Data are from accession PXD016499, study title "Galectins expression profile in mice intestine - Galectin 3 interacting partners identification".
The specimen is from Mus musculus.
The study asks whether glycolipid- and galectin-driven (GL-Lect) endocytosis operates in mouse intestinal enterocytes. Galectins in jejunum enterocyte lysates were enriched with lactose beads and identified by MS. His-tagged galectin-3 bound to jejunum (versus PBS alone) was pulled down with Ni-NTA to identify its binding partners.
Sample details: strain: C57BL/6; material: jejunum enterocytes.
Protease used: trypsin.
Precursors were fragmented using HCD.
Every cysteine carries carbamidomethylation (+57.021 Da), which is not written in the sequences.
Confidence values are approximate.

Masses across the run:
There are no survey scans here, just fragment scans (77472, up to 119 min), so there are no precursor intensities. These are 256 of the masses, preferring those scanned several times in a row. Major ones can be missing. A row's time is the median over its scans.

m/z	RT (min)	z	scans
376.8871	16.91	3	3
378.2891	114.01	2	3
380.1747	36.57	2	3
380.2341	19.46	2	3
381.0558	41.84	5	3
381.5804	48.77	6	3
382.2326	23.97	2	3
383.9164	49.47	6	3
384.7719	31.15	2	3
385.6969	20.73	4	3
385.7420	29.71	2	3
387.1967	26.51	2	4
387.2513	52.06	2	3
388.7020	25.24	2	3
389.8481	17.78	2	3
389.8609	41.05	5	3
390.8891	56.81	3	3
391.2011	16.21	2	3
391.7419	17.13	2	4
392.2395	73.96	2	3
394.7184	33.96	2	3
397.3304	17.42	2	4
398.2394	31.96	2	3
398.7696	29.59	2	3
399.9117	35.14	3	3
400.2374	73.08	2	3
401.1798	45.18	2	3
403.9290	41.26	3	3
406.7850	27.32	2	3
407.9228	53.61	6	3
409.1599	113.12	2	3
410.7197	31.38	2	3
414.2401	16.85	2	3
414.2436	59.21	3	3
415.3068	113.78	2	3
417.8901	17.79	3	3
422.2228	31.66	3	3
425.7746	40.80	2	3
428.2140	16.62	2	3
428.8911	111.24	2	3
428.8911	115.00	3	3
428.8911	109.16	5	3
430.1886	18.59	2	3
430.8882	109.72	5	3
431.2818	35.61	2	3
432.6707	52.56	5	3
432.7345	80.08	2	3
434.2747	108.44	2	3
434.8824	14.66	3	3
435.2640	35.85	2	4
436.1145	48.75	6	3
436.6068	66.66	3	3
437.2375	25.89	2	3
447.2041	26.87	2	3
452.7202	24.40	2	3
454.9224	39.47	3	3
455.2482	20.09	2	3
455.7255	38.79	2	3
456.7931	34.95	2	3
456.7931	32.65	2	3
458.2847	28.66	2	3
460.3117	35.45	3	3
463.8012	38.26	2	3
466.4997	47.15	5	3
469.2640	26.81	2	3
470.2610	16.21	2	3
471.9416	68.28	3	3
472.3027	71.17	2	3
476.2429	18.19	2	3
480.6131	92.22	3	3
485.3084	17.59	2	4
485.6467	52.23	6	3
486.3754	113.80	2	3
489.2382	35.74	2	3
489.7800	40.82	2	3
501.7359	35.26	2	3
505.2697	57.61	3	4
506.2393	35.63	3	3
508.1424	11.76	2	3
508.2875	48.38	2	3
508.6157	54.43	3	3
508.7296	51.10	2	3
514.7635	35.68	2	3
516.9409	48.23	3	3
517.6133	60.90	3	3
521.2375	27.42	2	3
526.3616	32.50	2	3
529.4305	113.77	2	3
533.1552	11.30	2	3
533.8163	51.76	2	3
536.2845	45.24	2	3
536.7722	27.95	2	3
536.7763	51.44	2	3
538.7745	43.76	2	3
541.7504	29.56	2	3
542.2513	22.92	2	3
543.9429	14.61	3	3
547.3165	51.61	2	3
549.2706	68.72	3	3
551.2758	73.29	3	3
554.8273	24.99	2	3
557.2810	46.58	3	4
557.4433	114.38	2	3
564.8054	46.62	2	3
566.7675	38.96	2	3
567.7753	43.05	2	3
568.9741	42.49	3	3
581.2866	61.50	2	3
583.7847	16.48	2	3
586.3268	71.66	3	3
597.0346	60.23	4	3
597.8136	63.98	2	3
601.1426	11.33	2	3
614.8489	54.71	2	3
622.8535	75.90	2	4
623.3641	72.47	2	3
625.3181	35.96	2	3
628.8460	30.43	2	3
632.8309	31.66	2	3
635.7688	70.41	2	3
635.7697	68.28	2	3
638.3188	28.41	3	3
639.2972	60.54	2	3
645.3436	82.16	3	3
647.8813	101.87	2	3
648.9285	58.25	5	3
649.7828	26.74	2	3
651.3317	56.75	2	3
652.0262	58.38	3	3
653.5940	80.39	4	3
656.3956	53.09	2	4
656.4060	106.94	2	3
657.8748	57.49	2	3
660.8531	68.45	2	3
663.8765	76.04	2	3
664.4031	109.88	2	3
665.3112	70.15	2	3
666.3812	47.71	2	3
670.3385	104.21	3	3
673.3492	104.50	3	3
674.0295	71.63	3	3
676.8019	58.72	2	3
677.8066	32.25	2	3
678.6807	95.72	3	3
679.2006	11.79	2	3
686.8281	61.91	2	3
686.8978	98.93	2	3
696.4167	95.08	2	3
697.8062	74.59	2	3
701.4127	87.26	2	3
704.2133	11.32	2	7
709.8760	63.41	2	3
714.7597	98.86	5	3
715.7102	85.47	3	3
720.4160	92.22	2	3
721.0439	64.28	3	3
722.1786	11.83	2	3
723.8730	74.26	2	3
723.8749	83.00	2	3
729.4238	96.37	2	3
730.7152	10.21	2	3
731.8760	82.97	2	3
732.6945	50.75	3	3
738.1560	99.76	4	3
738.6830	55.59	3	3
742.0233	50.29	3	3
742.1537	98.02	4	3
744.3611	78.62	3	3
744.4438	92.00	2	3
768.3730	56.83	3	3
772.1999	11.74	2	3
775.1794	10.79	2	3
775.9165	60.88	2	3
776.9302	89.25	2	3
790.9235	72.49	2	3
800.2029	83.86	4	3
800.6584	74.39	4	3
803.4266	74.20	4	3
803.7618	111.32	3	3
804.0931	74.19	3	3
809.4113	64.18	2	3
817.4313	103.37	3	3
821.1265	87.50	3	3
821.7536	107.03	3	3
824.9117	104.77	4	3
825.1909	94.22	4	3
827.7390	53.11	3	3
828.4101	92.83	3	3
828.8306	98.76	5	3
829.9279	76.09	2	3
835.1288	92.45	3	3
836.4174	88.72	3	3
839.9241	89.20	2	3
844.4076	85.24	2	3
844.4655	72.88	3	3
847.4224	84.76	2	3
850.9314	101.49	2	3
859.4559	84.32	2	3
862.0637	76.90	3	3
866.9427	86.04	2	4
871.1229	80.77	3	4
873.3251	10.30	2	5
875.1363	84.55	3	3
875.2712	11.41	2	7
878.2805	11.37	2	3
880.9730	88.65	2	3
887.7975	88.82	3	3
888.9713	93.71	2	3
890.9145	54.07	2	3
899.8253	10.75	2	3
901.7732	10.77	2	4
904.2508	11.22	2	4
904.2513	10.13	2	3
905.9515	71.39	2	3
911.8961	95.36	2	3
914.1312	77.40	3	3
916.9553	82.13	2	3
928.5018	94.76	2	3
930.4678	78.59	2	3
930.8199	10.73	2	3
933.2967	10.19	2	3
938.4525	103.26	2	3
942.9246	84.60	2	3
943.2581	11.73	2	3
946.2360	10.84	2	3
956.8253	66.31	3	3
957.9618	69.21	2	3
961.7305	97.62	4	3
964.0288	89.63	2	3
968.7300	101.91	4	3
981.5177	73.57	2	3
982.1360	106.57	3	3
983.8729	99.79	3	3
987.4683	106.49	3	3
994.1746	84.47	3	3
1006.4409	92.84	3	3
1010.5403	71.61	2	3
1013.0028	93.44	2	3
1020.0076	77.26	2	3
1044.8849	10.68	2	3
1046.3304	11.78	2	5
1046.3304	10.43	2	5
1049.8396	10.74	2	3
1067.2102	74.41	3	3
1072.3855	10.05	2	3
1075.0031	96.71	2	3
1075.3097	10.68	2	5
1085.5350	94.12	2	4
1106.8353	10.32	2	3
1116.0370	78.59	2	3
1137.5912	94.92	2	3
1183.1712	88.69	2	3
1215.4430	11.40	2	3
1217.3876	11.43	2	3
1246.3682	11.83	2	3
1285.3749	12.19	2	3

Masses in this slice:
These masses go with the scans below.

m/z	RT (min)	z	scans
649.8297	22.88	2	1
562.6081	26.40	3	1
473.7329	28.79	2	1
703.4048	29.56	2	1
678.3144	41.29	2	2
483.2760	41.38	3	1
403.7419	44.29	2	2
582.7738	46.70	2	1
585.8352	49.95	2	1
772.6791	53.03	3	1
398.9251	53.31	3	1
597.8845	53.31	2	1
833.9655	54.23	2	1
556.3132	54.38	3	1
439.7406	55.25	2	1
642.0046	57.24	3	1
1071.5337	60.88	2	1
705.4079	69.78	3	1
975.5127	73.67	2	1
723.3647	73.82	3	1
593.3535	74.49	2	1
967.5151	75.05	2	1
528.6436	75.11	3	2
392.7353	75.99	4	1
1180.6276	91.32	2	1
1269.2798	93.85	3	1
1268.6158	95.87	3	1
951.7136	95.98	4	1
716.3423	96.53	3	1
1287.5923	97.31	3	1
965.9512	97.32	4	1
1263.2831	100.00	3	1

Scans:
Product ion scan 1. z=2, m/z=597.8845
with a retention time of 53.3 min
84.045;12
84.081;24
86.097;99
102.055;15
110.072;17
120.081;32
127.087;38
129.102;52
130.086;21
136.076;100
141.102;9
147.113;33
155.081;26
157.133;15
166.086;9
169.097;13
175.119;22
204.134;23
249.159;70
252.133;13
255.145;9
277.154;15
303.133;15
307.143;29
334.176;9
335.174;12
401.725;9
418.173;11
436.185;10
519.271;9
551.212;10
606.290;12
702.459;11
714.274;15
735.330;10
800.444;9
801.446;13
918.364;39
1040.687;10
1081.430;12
Peptide matches:
  GPPLKPVLFVK (0.90)
Marked peaks: imm(L/I) 86.097; y1-18 129.102; a2 127.087; y1 147.113; imm(F) 120.081; b2 155.081; imm(K-17) 84.081; y1-17 130.086; b3 252.133; y6 702.459; y9 1040.687
Probable second peptide in the scan: IYGFYDECK [z=2] - b2 277.154; y2 307.143; b3 334.176; y3 436.185; y4 551.212; y5 714.274; y7 918.364; y8 1081.430

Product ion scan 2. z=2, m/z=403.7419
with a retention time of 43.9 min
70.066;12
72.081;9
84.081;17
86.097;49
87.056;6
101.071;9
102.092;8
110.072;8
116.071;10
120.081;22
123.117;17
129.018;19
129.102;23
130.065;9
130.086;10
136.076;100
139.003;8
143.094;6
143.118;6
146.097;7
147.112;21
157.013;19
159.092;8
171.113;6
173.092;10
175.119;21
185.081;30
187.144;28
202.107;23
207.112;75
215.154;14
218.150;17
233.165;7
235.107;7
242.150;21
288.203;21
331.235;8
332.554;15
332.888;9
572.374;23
Peptide matches: none found

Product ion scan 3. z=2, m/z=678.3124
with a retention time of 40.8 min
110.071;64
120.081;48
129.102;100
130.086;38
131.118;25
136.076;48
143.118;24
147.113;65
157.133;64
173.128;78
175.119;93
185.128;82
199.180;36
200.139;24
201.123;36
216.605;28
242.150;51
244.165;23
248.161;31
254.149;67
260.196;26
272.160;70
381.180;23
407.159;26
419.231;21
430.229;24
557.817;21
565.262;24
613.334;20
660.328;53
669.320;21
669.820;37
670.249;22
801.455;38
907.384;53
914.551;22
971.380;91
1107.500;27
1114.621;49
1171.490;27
Peptide matches:
  IASISDVCESM(ox)K (0.99)
Marked peaks: y1-18 129.102; y8 971.380; b2 185.128; b3 272.160; b3-18 254.149; y1 147.113; a2 157.133; y8-64 907.384; y1-17 130.086; y10-64 1107.500; y10 1171.490; a3 244.165; y3 381.180; y5 670.249

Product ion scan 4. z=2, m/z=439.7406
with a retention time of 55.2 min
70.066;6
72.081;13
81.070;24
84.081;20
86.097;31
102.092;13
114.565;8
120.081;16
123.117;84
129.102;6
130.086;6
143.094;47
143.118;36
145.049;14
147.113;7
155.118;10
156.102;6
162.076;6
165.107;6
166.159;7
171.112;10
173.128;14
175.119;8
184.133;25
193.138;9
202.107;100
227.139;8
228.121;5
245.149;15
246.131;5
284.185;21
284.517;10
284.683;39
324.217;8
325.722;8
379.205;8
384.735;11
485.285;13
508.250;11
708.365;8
Peptide matches:
  GLSIEGFR (0.98)
Marked peaks: a2 143.118; imm(L/I) 86.097; imm(F) 120.081; y4 508.250; b2 171.112; y6 708.365; y3 379.205; y1 175.119

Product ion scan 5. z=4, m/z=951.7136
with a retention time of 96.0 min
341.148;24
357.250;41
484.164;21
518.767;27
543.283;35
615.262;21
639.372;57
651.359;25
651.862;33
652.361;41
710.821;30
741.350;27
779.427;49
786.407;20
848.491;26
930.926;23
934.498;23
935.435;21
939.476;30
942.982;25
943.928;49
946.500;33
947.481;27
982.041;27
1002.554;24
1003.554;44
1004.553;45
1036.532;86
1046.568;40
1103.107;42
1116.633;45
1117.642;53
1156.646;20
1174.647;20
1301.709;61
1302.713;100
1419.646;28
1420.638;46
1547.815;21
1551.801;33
Peptide matches:
  LVLNKNPVNYFAEVEQMAFDPSNM(ox)PPGIEPSPDK (0.55)
  LVLNKNPVNYFAEVEQM(ox)AFDPSNMPPGIEPSPDK (0.05)
Marked peaks (best match): b11 1302.713; y10 1036.532; b11(2+) isotope 652.361; b11(2+) 651.862; y9 939.476; y14(2+) 741.350; y10(2+) 518.767
Probable second peptide in the scan: IANLMHVPPSLFTEPNEISQYLPIK [z=3] - y3 357.250; b7 779.427; y7 848.491; y11 1301.709

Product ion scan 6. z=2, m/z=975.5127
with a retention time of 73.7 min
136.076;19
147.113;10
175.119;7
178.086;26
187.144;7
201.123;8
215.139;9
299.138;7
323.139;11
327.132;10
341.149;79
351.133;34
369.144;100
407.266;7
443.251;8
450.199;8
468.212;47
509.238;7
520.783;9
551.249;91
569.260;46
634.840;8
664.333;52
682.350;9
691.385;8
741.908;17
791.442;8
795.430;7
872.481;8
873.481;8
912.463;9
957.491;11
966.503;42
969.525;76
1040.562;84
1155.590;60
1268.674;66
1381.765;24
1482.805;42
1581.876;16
Peptide matches:
  (ac)-YYVTIIDAPGHRDFIK (0.90)
Marked peaks: b2 369.144; b4-18 551.249; y9 1040.562; a2 341.149; y8 969.525; y11 1268.674; y10 1155.590; b5-18 664.333; b3 468.212; b4 569.260; prec-18(2+) 966.503; y13 1482.805; b2-18 351.133; a1 178.086; y12 1381.765; imm(Y) 136.076; y13(2+) 741.908; y14 1581.876; y1 147.113; b5 682.350; TI internal 215.139; y9(2+) 520.783; y7 isotope 873.481; y11(2+) 634.840; b3-18 450.199; VT internal 201.123; TIID internal 443.251; y14(2+) 791.442; y12(2+) 691.385; y7 872.481; TI-28 internal 187.144; b6 795.430; y3 407.266

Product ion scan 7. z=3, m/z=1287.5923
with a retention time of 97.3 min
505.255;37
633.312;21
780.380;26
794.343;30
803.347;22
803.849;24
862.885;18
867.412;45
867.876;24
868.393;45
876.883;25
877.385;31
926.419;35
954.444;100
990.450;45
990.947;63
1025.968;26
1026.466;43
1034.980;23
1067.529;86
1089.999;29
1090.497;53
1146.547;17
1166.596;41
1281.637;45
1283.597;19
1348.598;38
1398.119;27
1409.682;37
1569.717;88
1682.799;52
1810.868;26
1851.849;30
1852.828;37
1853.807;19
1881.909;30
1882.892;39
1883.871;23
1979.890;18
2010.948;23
Peptide matches:
  (ac)-ASPASTNPAHDHFETFVQAQLCQDVLSSFQGLCR (0.90)
Marked peaks: y8 954.444; y13 1569.717; y9 1067.529; b18(2+) isotope 990.947; b20(2+) isotope 1090.497; y14 1682.799; y7 867.412; b18(2+) 990.450; y11 1281.637; b19(2+) isotope 1026.466; y10 1166.596; y12 1409.682; y4 505.255; b17(2+) 926.419; b16(2+) isotope 877.385; y16 1881.909; b17 1851.849; b15-18(2+) 794.343; b20(2+) 1089.999; b19(2+) 1025.968; y6 780.380; y15 1810.868; b16(2+) 876.883; b15(2+) isotope 803.849; b16-18(2+) 867.876; b15(2+) 803.347; y5 633.312; b18 1979.890; b21(2+) 1146.547

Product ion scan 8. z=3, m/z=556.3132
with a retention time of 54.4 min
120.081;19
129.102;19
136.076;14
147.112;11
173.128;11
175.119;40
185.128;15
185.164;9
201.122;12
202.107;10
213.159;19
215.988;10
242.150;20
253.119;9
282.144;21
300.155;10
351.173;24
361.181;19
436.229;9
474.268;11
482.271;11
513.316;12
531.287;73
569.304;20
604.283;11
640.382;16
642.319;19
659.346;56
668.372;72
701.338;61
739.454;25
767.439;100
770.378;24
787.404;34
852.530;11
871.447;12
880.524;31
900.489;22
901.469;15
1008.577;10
Peptide matches:
  RPLDSVVLQQGLADR (0.99)
Marked peaks: b7 767.439; y5 531.287; b6 668.372; y6 659.346; y1 175.119; y7 787.404; b8 880.524; y7-17 770.378; y8 900.489; LQ internal 242.150; b5 569.304; y6-17 642.319; y3 361.181; VL internal 213.159; LA internal 185.128; b4 482.271; a8 852.530; y4 474.268; LAD internal 300.155; b9 1008.577; VL-28 internal 185.164

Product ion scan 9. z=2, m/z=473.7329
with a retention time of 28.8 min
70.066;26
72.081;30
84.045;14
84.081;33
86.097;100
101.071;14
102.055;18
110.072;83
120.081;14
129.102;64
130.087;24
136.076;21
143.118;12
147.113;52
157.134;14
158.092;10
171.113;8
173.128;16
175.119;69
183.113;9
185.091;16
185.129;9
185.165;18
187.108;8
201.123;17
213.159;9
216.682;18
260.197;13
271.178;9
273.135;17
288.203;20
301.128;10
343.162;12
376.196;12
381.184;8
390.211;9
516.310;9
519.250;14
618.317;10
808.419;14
Peptide matches:
  (ac)-AAGSVESQR (0.99)
Marked peaks: y1 175.119; imm(V) 72.081; imm(E) 102.055; b2 185.091; y4 519.250; imm(E-18) 84.045; imm(Q) 101.071; y5 618.317; y1-17 158.092; y3 390.211

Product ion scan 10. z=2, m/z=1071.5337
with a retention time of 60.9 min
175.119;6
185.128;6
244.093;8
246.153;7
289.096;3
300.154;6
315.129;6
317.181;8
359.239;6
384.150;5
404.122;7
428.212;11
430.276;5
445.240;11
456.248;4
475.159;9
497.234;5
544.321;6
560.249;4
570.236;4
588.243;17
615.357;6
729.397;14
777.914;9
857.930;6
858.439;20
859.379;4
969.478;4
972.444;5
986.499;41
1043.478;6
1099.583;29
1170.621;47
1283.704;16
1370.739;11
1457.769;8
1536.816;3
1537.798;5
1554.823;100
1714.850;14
Peptide matches:
  IADQCPSSLAIQENANALAR (0.99)
Marked peaks: y15 1554.823; y11 1170.621; y9 986.499; y10 1099.583; y8 858.439; b5 588.243; y12 1283.704; y16 1714.850; y7 729.397; y13 1370.739; b4 428.212; y15(2+) 777.914; ADQC internal 475.159; y14 1457.769; DQ internal 244.093; DQC internal 404.122; y2 246.153; y5 544.321; b2 185.128; y16(2+) 857.930; b10 1043.478; y6 615.357; y1 175.119; y3 359.239; b3 300.154; ADQ internal 315.129; y15-17 1537.798; b9 972.444; y4 430.276; y9-17 969.478; b5-18 570.236; a5 560.249; y15-18 1536.816; QC internal 289.096

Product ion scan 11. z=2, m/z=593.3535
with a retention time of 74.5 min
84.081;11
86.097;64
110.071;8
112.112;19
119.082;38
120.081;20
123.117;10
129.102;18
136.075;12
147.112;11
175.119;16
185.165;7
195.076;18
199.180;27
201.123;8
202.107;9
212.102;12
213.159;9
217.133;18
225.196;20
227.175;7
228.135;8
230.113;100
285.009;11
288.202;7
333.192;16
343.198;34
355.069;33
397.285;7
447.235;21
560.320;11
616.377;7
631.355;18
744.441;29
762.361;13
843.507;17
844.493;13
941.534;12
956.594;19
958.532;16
Peptide matches:
  TQLVLAINWK (0.99)
Marked peaks: b2 230.113; imm(L/I) 86.097; b3 343.198; y6 744.441; y3 447.235; y8 956.594; y1-18 129.102; y5 631.355; y7 843.507; y2 333.192; b2-18 212.102; imm(K-17) 84.081; y1 147.112; y4 560.320; LV internal 213.159; IN internal 228.135; LV-28 internal 185.165

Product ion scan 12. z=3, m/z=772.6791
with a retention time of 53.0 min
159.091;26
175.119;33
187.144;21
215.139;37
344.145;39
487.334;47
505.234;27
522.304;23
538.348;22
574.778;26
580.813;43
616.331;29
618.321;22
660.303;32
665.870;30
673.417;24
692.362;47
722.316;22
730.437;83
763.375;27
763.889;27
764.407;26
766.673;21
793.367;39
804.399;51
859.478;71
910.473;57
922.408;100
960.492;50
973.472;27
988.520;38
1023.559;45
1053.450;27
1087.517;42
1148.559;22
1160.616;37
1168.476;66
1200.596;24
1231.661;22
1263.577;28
Peptide matches:
  YRLECAEMDCEEGWALRK (0.99)
Marked peaks: b7 922.408; y6 730.437; y7 859.478; b9 1168.476; y4 487.334; b6 793.367; y8 988.520; y10 1263.577; b8 1053.450; imm(W) 159.091; y9(2+) 574.778; y5 673.417; y9 1148.559; prec-18(3+) 766.673
Probable second peptide in the scan: TLVAHIEQDIHLR [z=2] - y1 175.119; b2 215.139; b5 522.304; y4 538.348; y7 910.473; y8 1023.559; y9 1160.616; y10 1231.661

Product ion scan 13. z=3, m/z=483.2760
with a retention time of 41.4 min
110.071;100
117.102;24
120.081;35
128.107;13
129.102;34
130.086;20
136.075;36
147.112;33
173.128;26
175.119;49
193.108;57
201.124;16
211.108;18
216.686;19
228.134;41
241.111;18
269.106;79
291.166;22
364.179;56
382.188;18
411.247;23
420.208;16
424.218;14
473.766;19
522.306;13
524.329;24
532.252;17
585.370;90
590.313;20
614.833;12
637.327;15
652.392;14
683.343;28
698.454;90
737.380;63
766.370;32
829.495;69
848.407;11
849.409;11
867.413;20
Peptide matches:
  (ac)-LRQENLQLVHR (0.30)
Marked peaks: imm(H) 110.071; y1 175.119; b5 683.343; y4 524.329; y3 411.247; y5 652.392; a1 128.107

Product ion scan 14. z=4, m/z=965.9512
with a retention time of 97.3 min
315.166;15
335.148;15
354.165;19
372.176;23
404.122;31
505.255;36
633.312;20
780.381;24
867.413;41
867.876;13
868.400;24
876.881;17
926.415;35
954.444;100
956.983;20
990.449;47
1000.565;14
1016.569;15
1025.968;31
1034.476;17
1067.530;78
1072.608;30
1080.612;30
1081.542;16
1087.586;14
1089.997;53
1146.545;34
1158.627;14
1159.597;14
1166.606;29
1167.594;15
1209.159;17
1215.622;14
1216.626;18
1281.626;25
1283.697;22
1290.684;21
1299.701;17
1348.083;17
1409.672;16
Same neutral mass as scan 7, in a different charge state and at about the same time. The peaks in common include scan 7's y5, y6, y7, y8, y9, y10, y11 and y12.
Peptide matches:
  (ac)-ASPASTNPAHDHFETFVQAQLCQDVLSSFQGLCR (0.90)
Marked peaks: y8 954.444; y9 1067.530; b20(2+) 1089.997; b18(2+) 990.449; y7 867.413; y4 505.255; b17(2+) 926.415; b21(2+) 1146.545; CQD internal 404.122; b19(2+) 1025.968; y10 1166.606; y11 1281.626; y6 780.381; y5 633.312; b24(2+) 1348.083; b16(2+) 876.881; y12 1409.672; y2 335.148; b16-18(2+) 867.876

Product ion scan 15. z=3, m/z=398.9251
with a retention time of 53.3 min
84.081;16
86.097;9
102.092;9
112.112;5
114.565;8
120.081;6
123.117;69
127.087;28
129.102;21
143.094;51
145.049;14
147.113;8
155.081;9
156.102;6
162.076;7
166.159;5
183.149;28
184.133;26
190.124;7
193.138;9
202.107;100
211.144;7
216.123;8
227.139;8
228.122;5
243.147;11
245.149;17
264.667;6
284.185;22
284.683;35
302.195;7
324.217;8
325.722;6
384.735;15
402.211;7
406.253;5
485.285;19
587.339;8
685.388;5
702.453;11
Same neutral mass as scan 1, at another charge and at about the same time. Recurring here: that scan's b2, y1 and y6.
Peptide matches:
  GPPLKPVLFVK (0.90)
Marked peaks: a2 127.087; y1-18 129.102; imm(K-17) 84.081; y6 702.453; b2 155.081; imm(L/I) 86.097; y1 147.113; imm(F) 120.081

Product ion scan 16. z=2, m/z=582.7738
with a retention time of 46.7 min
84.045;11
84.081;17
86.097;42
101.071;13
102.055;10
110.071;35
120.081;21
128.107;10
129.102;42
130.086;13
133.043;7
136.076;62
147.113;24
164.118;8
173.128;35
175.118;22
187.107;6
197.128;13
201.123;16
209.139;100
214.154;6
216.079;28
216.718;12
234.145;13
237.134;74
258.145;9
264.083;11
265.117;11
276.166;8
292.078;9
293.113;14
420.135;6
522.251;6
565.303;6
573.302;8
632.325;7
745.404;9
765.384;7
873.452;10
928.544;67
Peptide matches:
  CMQLDLEQK (0.99)
Marked peaks: imm(L/I) 86.097; y1-18 129.102; y1 147.113; imm(K-17) 84.081; y1-17 130.086; imm(Q) 101.071; imm(E-18) 84.045; a2 264.083; imm(E) 102.055; b2 292.078; y2-17 258.145; y6 745.404; a1 133.043; y5 632.325; b3 420.135

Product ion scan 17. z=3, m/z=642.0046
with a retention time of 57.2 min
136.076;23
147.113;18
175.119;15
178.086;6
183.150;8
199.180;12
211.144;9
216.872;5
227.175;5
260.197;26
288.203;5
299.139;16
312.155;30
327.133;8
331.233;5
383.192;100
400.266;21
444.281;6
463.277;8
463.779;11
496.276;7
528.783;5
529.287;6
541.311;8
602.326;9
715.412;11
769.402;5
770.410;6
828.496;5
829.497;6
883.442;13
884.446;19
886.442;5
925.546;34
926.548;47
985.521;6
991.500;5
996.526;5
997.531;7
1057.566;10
Peptide matches:
  YYVTIIDAP(ox)GHRDFIK (0.30)
  YYVTIIDAPGH(ox)RDFIK (0.10)
Marked peaks (best match): y2 260.197; imm(Y) 136.076; y1 147.113; a2 299.139; b2 327.133; y9(2+) isotope 529.287; y8 985.521; y9(2+) 528.783

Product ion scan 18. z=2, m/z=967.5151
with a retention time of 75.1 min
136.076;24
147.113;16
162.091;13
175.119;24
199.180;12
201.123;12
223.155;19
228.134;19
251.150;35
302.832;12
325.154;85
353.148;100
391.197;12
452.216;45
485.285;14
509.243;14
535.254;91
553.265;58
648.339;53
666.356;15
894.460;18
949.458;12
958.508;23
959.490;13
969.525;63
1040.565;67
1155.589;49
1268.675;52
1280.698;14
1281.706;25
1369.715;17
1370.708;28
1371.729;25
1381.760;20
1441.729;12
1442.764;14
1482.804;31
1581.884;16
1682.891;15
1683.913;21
Relative to scan 6, this peptide measures about 16.00 Da lighter. Recurring here: scan 6's y1, y8, y9, y10, y11, y12, y13 and y14. Shifted by that mass: that scan's b2 to 353.148, b3 to 452.216, b4 to 553.265, b5 to 666.356.
Peptide matches:
  (+26)-YYVTIIDAPGHRDFIK (0.90)
Marked peaks: b2 353.148; b4-18 535.254; a2 325.154; y9 1040.565; y8 969.525; b4 553.265; b5-18 648.339; y11 1268.675; y10 1155.589; b3 452.216; y13 1482.804; imm(Y) 136.076; prec-18(2+) 958.508; y12 1381.760; b7 894.460; y1 147.113; y14 1581.884; b5 666.356; a1 162.091; VT internal 201.123

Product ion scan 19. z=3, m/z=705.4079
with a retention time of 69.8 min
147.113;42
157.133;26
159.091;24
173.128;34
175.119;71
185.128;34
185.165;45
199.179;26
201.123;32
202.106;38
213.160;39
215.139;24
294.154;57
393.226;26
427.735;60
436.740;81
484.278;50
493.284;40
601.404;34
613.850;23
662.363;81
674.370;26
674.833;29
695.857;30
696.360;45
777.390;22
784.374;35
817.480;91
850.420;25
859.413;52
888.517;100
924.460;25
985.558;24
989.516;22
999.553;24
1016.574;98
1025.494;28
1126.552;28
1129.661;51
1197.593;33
Peptide matches:
  GVHILQHSLIQASELVLTR (0.99)
Marked peaks: y8 888.517; y9 1016.574; y7 817.480; b8(2+) 436.740; y1 175.119; b8-18(2+) 427.735; b3 294.154; y10 1129.661; b9-18(2+) 484.278; LV-28 internal 185.165; b9(2+) 493.284; LV internal 213.160; y5 601.404; SL-28 internal 173.128; SL internal 201.123; b7(2+) 393.226; y9-17 999.553; b9 985.558; LT internal 215.139; b11(2+) 613.850

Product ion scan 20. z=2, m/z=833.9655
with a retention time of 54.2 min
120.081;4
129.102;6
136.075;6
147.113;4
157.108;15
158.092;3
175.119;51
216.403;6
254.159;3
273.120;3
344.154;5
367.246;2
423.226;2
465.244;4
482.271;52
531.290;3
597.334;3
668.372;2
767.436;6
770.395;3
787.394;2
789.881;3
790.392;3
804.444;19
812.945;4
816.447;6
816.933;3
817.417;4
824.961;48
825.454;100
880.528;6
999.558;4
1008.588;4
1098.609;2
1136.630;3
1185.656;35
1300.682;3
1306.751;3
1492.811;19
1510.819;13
The same neutral mass as scan 8, in a different charge state and at about the same time. The peaks in common include that scan's b4, b6, b7, b8, b9, y1, y5 and y7.
Peptide matches:
  RPLDSVVLQQGLADR (0.99)
Marked peaks: prec-17(2+) 825.454; b4 482.271; y1 175.119; prec-18(2+) 824.961; y11 1185.656; b14 1492.811; y1-18 157.108; y14 1510.819; b8 880.528; b7 767.436; y3-17 344.154; b4-17 465.244; b9 1008.588; y9 999.558; y2-17 273.120; b11(2+) 597.334; y12 1300.682; b2 254.159; y1-17 158.092; y5 531.290; b10 1136.630; b12 1306.751; b3 367.246; y7 787.394; b6 668.372; y10 1098.609

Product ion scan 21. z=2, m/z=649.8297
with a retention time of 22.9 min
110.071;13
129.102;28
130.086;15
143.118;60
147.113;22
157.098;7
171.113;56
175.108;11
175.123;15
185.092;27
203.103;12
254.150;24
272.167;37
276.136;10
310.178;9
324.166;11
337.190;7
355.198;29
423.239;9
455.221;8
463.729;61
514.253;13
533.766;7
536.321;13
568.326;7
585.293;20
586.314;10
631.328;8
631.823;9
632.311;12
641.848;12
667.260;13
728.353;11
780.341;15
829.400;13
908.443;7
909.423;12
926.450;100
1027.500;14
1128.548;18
Peptide matches:
  AVTTPTCGNHIK (0.99)
Marked peaks: y8 926.450; y8(2+) 463.729; a2 143.118; b2 171.113; b4-18 355.198; y1-18 129.102; TT-18 internal 185.092; b3-18 254.150; y1 147.113; y10 1128.548; y1-17 130.086; y9 1027.500; y7 829.400; y9(2+) 514.253; imm(H) 110.071; PTCGNH internal 667.260; TT internal 203.103; y8-17 909.423; TT-28 internal 175.108; y6 728.353; y8-17(2+) 455.221; y5 568.326; y8-18 908.443

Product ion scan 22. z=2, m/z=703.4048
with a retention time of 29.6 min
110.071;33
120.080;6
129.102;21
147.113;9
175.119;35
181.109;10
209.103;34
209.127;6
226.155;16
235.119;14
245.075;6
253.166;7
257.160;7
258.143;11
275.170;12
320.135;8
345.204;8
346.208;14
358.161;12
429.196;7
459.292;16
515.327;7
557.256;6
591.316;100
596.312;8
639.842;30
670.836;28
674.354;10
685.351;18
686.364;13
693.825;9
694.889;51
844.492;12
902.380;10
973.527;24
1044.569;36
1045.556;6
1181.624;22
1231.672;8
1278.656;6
Peptide matches:
  LRQENLQLVHR (0.60)
Marked peaks: prec-17(2+) 694.889; y1 175.119; imm(H) 110.071; b10 1231.672; b2-17 253.166
Probable second peptide in the scan: KPHAESLELQVR [z=2] - b2 226.155; y4 515.327; y7 844.492; y8 973.527; y9 1044.569; y10 1181.624

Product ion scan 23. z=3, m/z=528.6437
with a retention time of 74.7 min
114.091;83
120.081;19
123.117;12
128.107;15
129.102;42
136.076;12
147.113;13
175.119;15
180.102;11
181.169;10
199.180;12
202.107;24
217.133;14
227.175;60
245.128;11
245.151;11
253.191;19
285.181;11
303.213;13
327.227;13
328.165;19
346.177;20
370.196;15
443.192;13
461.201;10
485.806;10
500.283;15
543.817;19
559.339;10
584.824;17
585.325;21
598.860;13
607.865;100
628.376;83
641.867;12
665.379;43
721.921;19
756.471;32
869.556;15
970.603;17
Peptide matches:
  (ac)-VLDPFTIKPLDRK (0.90)
Marked peaks: y10(2+) 607.865; a1 114.091; y5 628.376; a2 227.175; y11(2+) 665.379; y1-18 129.102; y6 756.471; PFT internal 346.177; y12(2+) 721.921; PFT-18 internal 328.165; imm(F) 120.081; y8 970.603; b3 370.196; y7 869.556; PF-28 internal 217.133; y2 303.213; y10-18(2+) 598.860; y1 147.113; PF internal 245.128; y8(2+) 485.806; y9(2+) 559.339; DPFT internal 461.201

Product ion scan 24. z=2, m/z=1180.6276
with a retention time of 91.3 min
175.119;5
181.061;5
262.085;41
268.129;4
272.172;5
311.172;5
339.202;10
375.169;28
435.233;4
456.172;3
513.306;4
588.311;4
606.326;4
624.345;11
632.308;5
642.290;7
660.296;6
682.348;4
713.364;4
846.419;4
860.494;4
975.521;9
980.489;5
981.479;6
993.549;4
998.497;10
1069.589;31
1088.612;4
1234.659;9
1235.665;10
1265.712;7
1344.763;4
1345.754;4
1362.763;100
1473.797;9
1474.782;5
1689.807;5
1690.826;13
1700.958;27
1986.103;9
Peptide matches:
  NM(ox)LPSTPLQPPVPNLLEDIQK (0.90)
Marked peaks: y12 1362.763; b2 262.085; y9 1069.589; b3 375.169; y15 1700.958; b9 998.497; PLQ internal 339.202; y18 1986.103; y13-17 1473.797; b6-18 642.290; y11 1265.712; b6 660.296; b9-17 981.479; b3-64 311.172; b9-18 980.489; a6 632.308; y18(2+) 993.549; y12-18 1344.763

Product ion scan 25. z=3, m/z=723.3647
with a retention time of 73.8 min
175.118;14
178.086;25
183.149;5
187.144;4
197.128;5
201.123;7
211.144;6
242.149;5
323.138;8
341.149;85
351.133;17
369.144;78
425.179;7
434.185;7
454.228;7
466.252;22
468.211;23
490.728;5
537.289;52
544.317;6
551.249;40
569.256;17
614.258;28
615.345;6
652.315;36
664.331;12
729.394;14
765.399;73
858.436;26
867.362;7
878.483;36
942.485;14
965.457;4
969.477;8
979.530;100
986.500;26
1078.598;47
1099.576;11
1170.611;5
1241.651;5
Relative to scan 10, the neutral mass is about 26.02 Da heavier. Shared peaks include scan 10's y1, y5, y6, y7, y8, y9, y10 and y11. Shifted by that mass: that scan's b2 to 211.144, b4 to 454.228, b5 to 614.258.
Peptide matches:
  (+26)-IADQCPSSLAIQENANALAR (0.85)
Marked peaks: b5 614.258; y9 986.500; y8 858.436; y1 175.118; y7 729.394; y10 1099.576; y9-17 969.477; b8-18 867.362; b4 454.228; b2 211.144; y6 615.345; y5 544.317; y11 1170.611; a2 183.149

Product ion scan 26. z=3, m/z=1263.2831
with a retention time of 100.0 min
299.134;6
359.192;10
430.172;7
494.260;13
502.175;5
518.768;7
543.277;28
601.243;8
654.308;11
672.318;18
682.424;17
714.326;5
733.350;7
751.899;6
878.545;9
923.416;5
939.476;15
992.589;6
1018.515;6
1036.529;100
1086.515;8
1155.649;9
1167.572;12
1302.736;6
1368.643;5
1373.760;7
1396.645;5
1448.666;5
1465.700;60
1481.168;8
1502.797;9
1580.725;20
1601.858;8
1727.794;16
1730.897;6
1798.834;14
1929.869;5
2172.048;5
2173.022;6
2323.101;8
Peptide matches:
  LVLNKNPVNYFAEVEQMAFDPSNMPPGIEPSPDK (0.99)
Marked peaks: y10 1036.529; y14 1465.700; y5 543.277; y15 1580.725; y6 672.318; b6 682.424; y16 1727.794; y9 939.476; y17 1798.834; PPGIE internal 494.260; y11 1167.572; y6-18 654.308; y3 359.192; b8 878.545; b10 1155.649; b13 1502.797; b14 1601.858; b12 1373.760; PSNM internal 430.172; y14(2+) 733.350; y10(2+) 518.768; b15 1730.897; b9 992.589; PSN internal 299.134; b13(2+) 751.899; y10-18 1018.515; y14-17 1448.666; y18 1929.869; y13 1368.643

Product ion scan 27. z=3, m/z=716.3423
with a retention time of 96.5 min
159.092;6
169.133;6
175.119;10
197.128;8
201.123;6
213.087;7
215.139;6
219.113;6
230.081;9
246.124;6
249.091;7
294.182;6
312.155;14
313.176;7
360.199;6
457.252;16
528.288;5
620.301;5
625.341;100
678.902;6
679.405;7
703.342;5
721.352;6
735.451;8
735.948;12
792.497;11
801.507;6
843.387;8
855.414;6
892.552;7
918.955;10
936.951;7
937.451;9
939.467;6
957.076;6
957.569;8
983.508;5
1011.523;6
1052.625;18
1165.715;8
Peptide matches:
  SWPDSGSFWLKMTPFGFR via the M+1 peak (0.60)
Marked peaks: y1 175.119; y16(2+) isotope 937.451; y16(2+) 936.951; y7 855.414; a2 246.124; imm(W) 159.092; y8 983.508

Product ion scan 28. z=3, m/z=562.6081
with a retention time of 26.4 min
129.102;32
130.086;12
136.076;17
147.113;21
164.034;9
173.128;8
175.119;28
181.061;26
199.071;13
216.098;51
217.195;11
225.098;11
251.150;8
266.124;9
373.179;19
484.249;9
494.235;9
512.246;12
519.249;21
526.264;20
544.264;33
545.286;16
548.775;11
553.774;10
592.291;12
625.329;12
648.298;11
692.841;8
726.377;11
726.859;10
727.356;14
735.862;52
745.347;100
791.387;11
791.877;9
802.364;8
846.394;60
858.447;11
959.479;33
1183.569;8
Peptide matches:
  SQSTVSHLTPESQER (0.99)
Marked peaks: y6 745.347; y7 846.394; y13(2+) 735.862; b2 216.098; y8 959.479; y1 175.119; y4 519.249; y6(2+) 373.179; y13-17(2+) 727.356; b2-17 199.071; y10(2+) 592.291; y9(2+) 548.775; y5 648.298; SH internal 225.098; y13-18(2+) 726.859; y10 1183.569; HL internal 251.150

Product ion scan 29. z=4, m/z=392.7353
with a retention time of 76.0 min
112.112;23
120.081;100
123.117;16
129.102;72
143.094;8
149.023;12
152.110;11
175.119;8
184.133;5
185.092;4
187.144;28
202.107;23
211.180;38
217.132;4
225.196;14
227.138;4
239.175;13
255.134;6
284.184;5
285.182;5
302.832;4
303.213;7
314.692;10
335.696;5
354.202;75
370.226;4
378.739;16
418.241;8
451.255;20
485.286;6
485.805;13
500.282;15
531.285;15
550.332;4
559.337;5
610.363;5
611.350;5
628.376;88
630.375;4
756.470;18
Relative to scan 23, the neutral mass is about 16.00 Da lighter. The peaks in common include that scan's y2, y5, y6, y8(2+) and y9(2+). Moved by the same mass: that scan's b3 to 354.202.
Peptide matches:
  (+26)-VLDPFTIKPLDRK (0.85)
Marked peaks: imm(F) 120.081; y5 628.376; b3 354.202; y1-18 129.102; a2 211.180; b4 451.255; y6 756.470; y6(2+) 378.739; b2 239.175; y8(2+) 485.805; y2(2+) 152.110; y5(2+) 314.692; y3 418.241; y2 303.213; y5-18 610.363; y5-17 611.350; y9(2+) 559.337; y9-18(2+) 550.332; y6-17(2+) 370.226

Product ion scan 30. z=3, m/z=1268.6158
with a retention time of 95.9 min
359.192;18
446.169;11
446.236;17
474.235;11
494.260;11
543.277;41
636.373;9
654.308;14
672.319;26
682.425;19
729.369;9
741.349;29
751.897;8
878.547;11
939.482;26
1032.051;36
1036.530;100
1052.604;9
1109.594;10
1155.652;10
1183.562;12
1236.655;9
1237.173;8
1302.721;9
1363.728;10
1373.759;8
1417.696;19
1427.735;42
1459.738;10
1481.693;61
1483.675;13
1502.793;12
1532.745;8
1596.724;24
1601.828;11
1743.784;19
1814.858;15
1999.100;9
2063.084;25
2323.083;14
Relative to scan 26, this peptide measures about 16.00 Da heavier. Shared peaks include that scan's b12, b13, b13(2+), y3, y5, y6, y9 and y10. Shifted by that mass, divided by the ion's charge: scan 26's y11 to 1183.562, y14 to 1481.693, y14(2+) to 741.349, y15 to 1596.724, y16 to 1743.784.
Peptide matches:
  LVLNKNPVNYFAEVEQMAFDPSNM(ox)PPGIEPSPDK (0.90)
Marked peaks: y10 1036.530; y14 1481.693; y5 543.277; y14(2+) 741.349; y9 939.482; y6 672.319; y15 1596.724; y14-64 1417.696; y16 1743.784; b6 682.425; y3 359.192; y6-18 654.308; y11 1183.562; b13 1502.793; PVNY internal 474.235; PPGIE internal 494.260; PSNM(ox) internal 446.169; b8 878.547; b10 1155.652; b11 1302.721; b13(2+) 751.897; b12 1373.759

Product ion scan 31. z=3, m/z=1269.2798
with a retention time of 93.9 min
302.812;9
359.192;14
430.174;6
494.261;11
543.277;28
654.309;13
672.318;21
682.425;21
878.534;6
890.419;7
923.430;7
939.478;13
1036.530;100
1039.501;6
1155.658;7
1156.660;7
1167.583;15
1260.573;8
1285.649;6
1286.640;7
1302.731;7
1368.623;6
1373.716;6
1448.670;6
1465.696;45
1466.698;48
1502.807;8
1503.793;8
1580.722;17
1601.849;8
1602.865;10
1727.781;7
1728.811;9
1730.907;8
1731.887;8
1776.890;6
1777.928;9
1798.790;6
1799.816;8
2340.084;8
Peptide matches:
  LVLNKNPVNYFAEVEQ(deam)M(ox)AFDPSNMPPGIEPSPDK via the M+1 peak (0.40)
  LVLNKNPVNYFAEVEQM(ox)AFDPSNMPPGIEPSPDK via the M+2 peak (0.40)
  LVLNKNPVNYFAEVEQM(ox)AFDPSN(deam)MPPGIEPSPDK via the M+1 peak (0.05)
Marked peaks (best match): y10 1036.530; y14 isotope 1466.698; y14 1465.696; y5 543.277; y6 672.318; b6 682.425; y15 1580.722; y11 1167.583; y3 359.192; y6-18 654.309; y9 939.478; PPGIE internal 494.261; b14 isotope 1602.865; b20 2340.084; b14 1601.849; b13 1502.807; b15 1730.907; y16 1727.781; b11 1302.731; b10 isotope 1156.660; b10 1155.658; PSNM internal 430.174; y14-17 1448.670; b8 878.534; y13 1368.623; b18(2+) 1039.501

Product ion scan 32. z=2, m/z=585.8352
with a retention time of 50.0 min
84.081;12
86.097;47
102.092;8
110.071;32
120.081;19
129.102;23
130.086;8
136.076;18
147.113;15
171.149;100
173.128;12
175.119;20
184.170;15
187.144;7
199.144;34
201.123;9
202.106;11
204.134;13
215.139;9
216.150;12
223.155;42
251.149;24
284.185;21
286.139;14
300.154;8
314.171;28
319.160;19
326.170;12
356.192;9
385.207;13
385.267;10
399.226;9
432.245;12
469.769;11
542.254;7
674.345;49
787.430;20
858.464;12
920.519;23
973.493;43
Peptide matches:
  HITLVFSPTR (0.60)
Marked peaks: imm(L/I) 86.097; a2 223.155; imm(H) 110.071; b2 251.149; y8 920.519; y1 175.119; imm(F) 120.081; SPT internal 286.139; y3-17 356.192
Probable second peptide in the scan: VVDALGNAIDGK [z=2] - y1 147.113; b2 199.144; y2 204.134; b3 314.171; y3 319.160; b4 385.207; y4 432.245; y7 674.345; y8 787.430; y9 858.464; y10 973.493

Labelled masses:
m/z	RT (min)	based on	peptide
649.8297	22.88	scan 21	AVTTPTCGNHIK
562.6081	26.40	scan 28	SQSTVSHLTPESQER
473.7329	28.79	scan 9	(ac)-AAGSVESQR
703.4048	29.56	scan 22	LRQENLQLVHR (uncertain)
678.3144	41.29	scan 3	IASISDVCESM(ox)K
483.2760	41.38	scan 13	(ac)-LRQENLQLVHR (only a guess)
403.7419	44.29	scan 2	no label
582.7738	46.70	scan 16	CMQLDLEQK
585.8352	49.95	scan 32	HITLVFSPTR (uncertain)
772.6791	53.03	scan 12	YRLECAEMDCEEGWALRK
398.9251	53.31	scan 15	GPPLKPVLFVK
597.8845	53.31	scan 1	GPPLKPVLFVK
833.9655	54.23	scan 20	RPLDSVVLQQGLADR
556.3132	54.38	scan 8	RPLDSVVLQQGLADR
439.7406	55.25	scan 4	GLSIEGFR
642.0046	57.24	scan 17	YYVTIIDAP(ox)GHRDFIK (only a guess)
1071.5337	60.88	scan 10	IADQCPSSLAIQENANALAR
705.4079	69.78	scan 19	GVHILQHSLIQASELVLTR
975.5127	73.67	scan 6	(ac)-YYVTIIDAPGHRDFIK
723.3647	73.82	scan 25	(+26)-IADQCPSSLAIQENANALAR
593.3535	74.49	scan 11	TQLVLAINWK
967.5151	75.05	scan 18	(+26)-YYVTIIDAPGHRDFIK
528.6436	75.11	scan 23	(ac)-VLDPFTIKPLDRK
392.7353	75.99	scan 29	(+26)-VLDPFTIKPLDRK
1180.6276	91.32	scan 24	NM(ox)LPSTPLQPPVPNLLEDIQK
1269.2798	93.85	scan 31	LVLNKNPVNYFAEVEQ(deam)M(ox)AFDPSNMPPGIEPSPDK via the M+1 peak (uncertain)
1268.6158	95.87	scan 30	LVLNKNPVNYFAEVEQMAFDPSNM(ox)PPGIEPSPDK
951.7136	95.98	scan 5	LVLNKNPVNYFAEVEQMAFDPSNM(ox)PPGIEPSPDK (uncertain)
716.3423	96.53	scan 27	SWPDSGSFWLKMTPFGFR via the M+1 peak (uncertain)
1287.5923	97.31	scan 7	(ac)-ASPASTNPAHDHFETFVQAQLCQDVLSSFQGLCR
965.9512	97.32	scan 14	(ac)-ASPASTNPAHDHFETFVQAQLCQDVLSSFQGLCR
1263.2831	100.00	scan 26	LVLNKNPVNYFAEVEQMAFDPSNMPPGIEPSPDK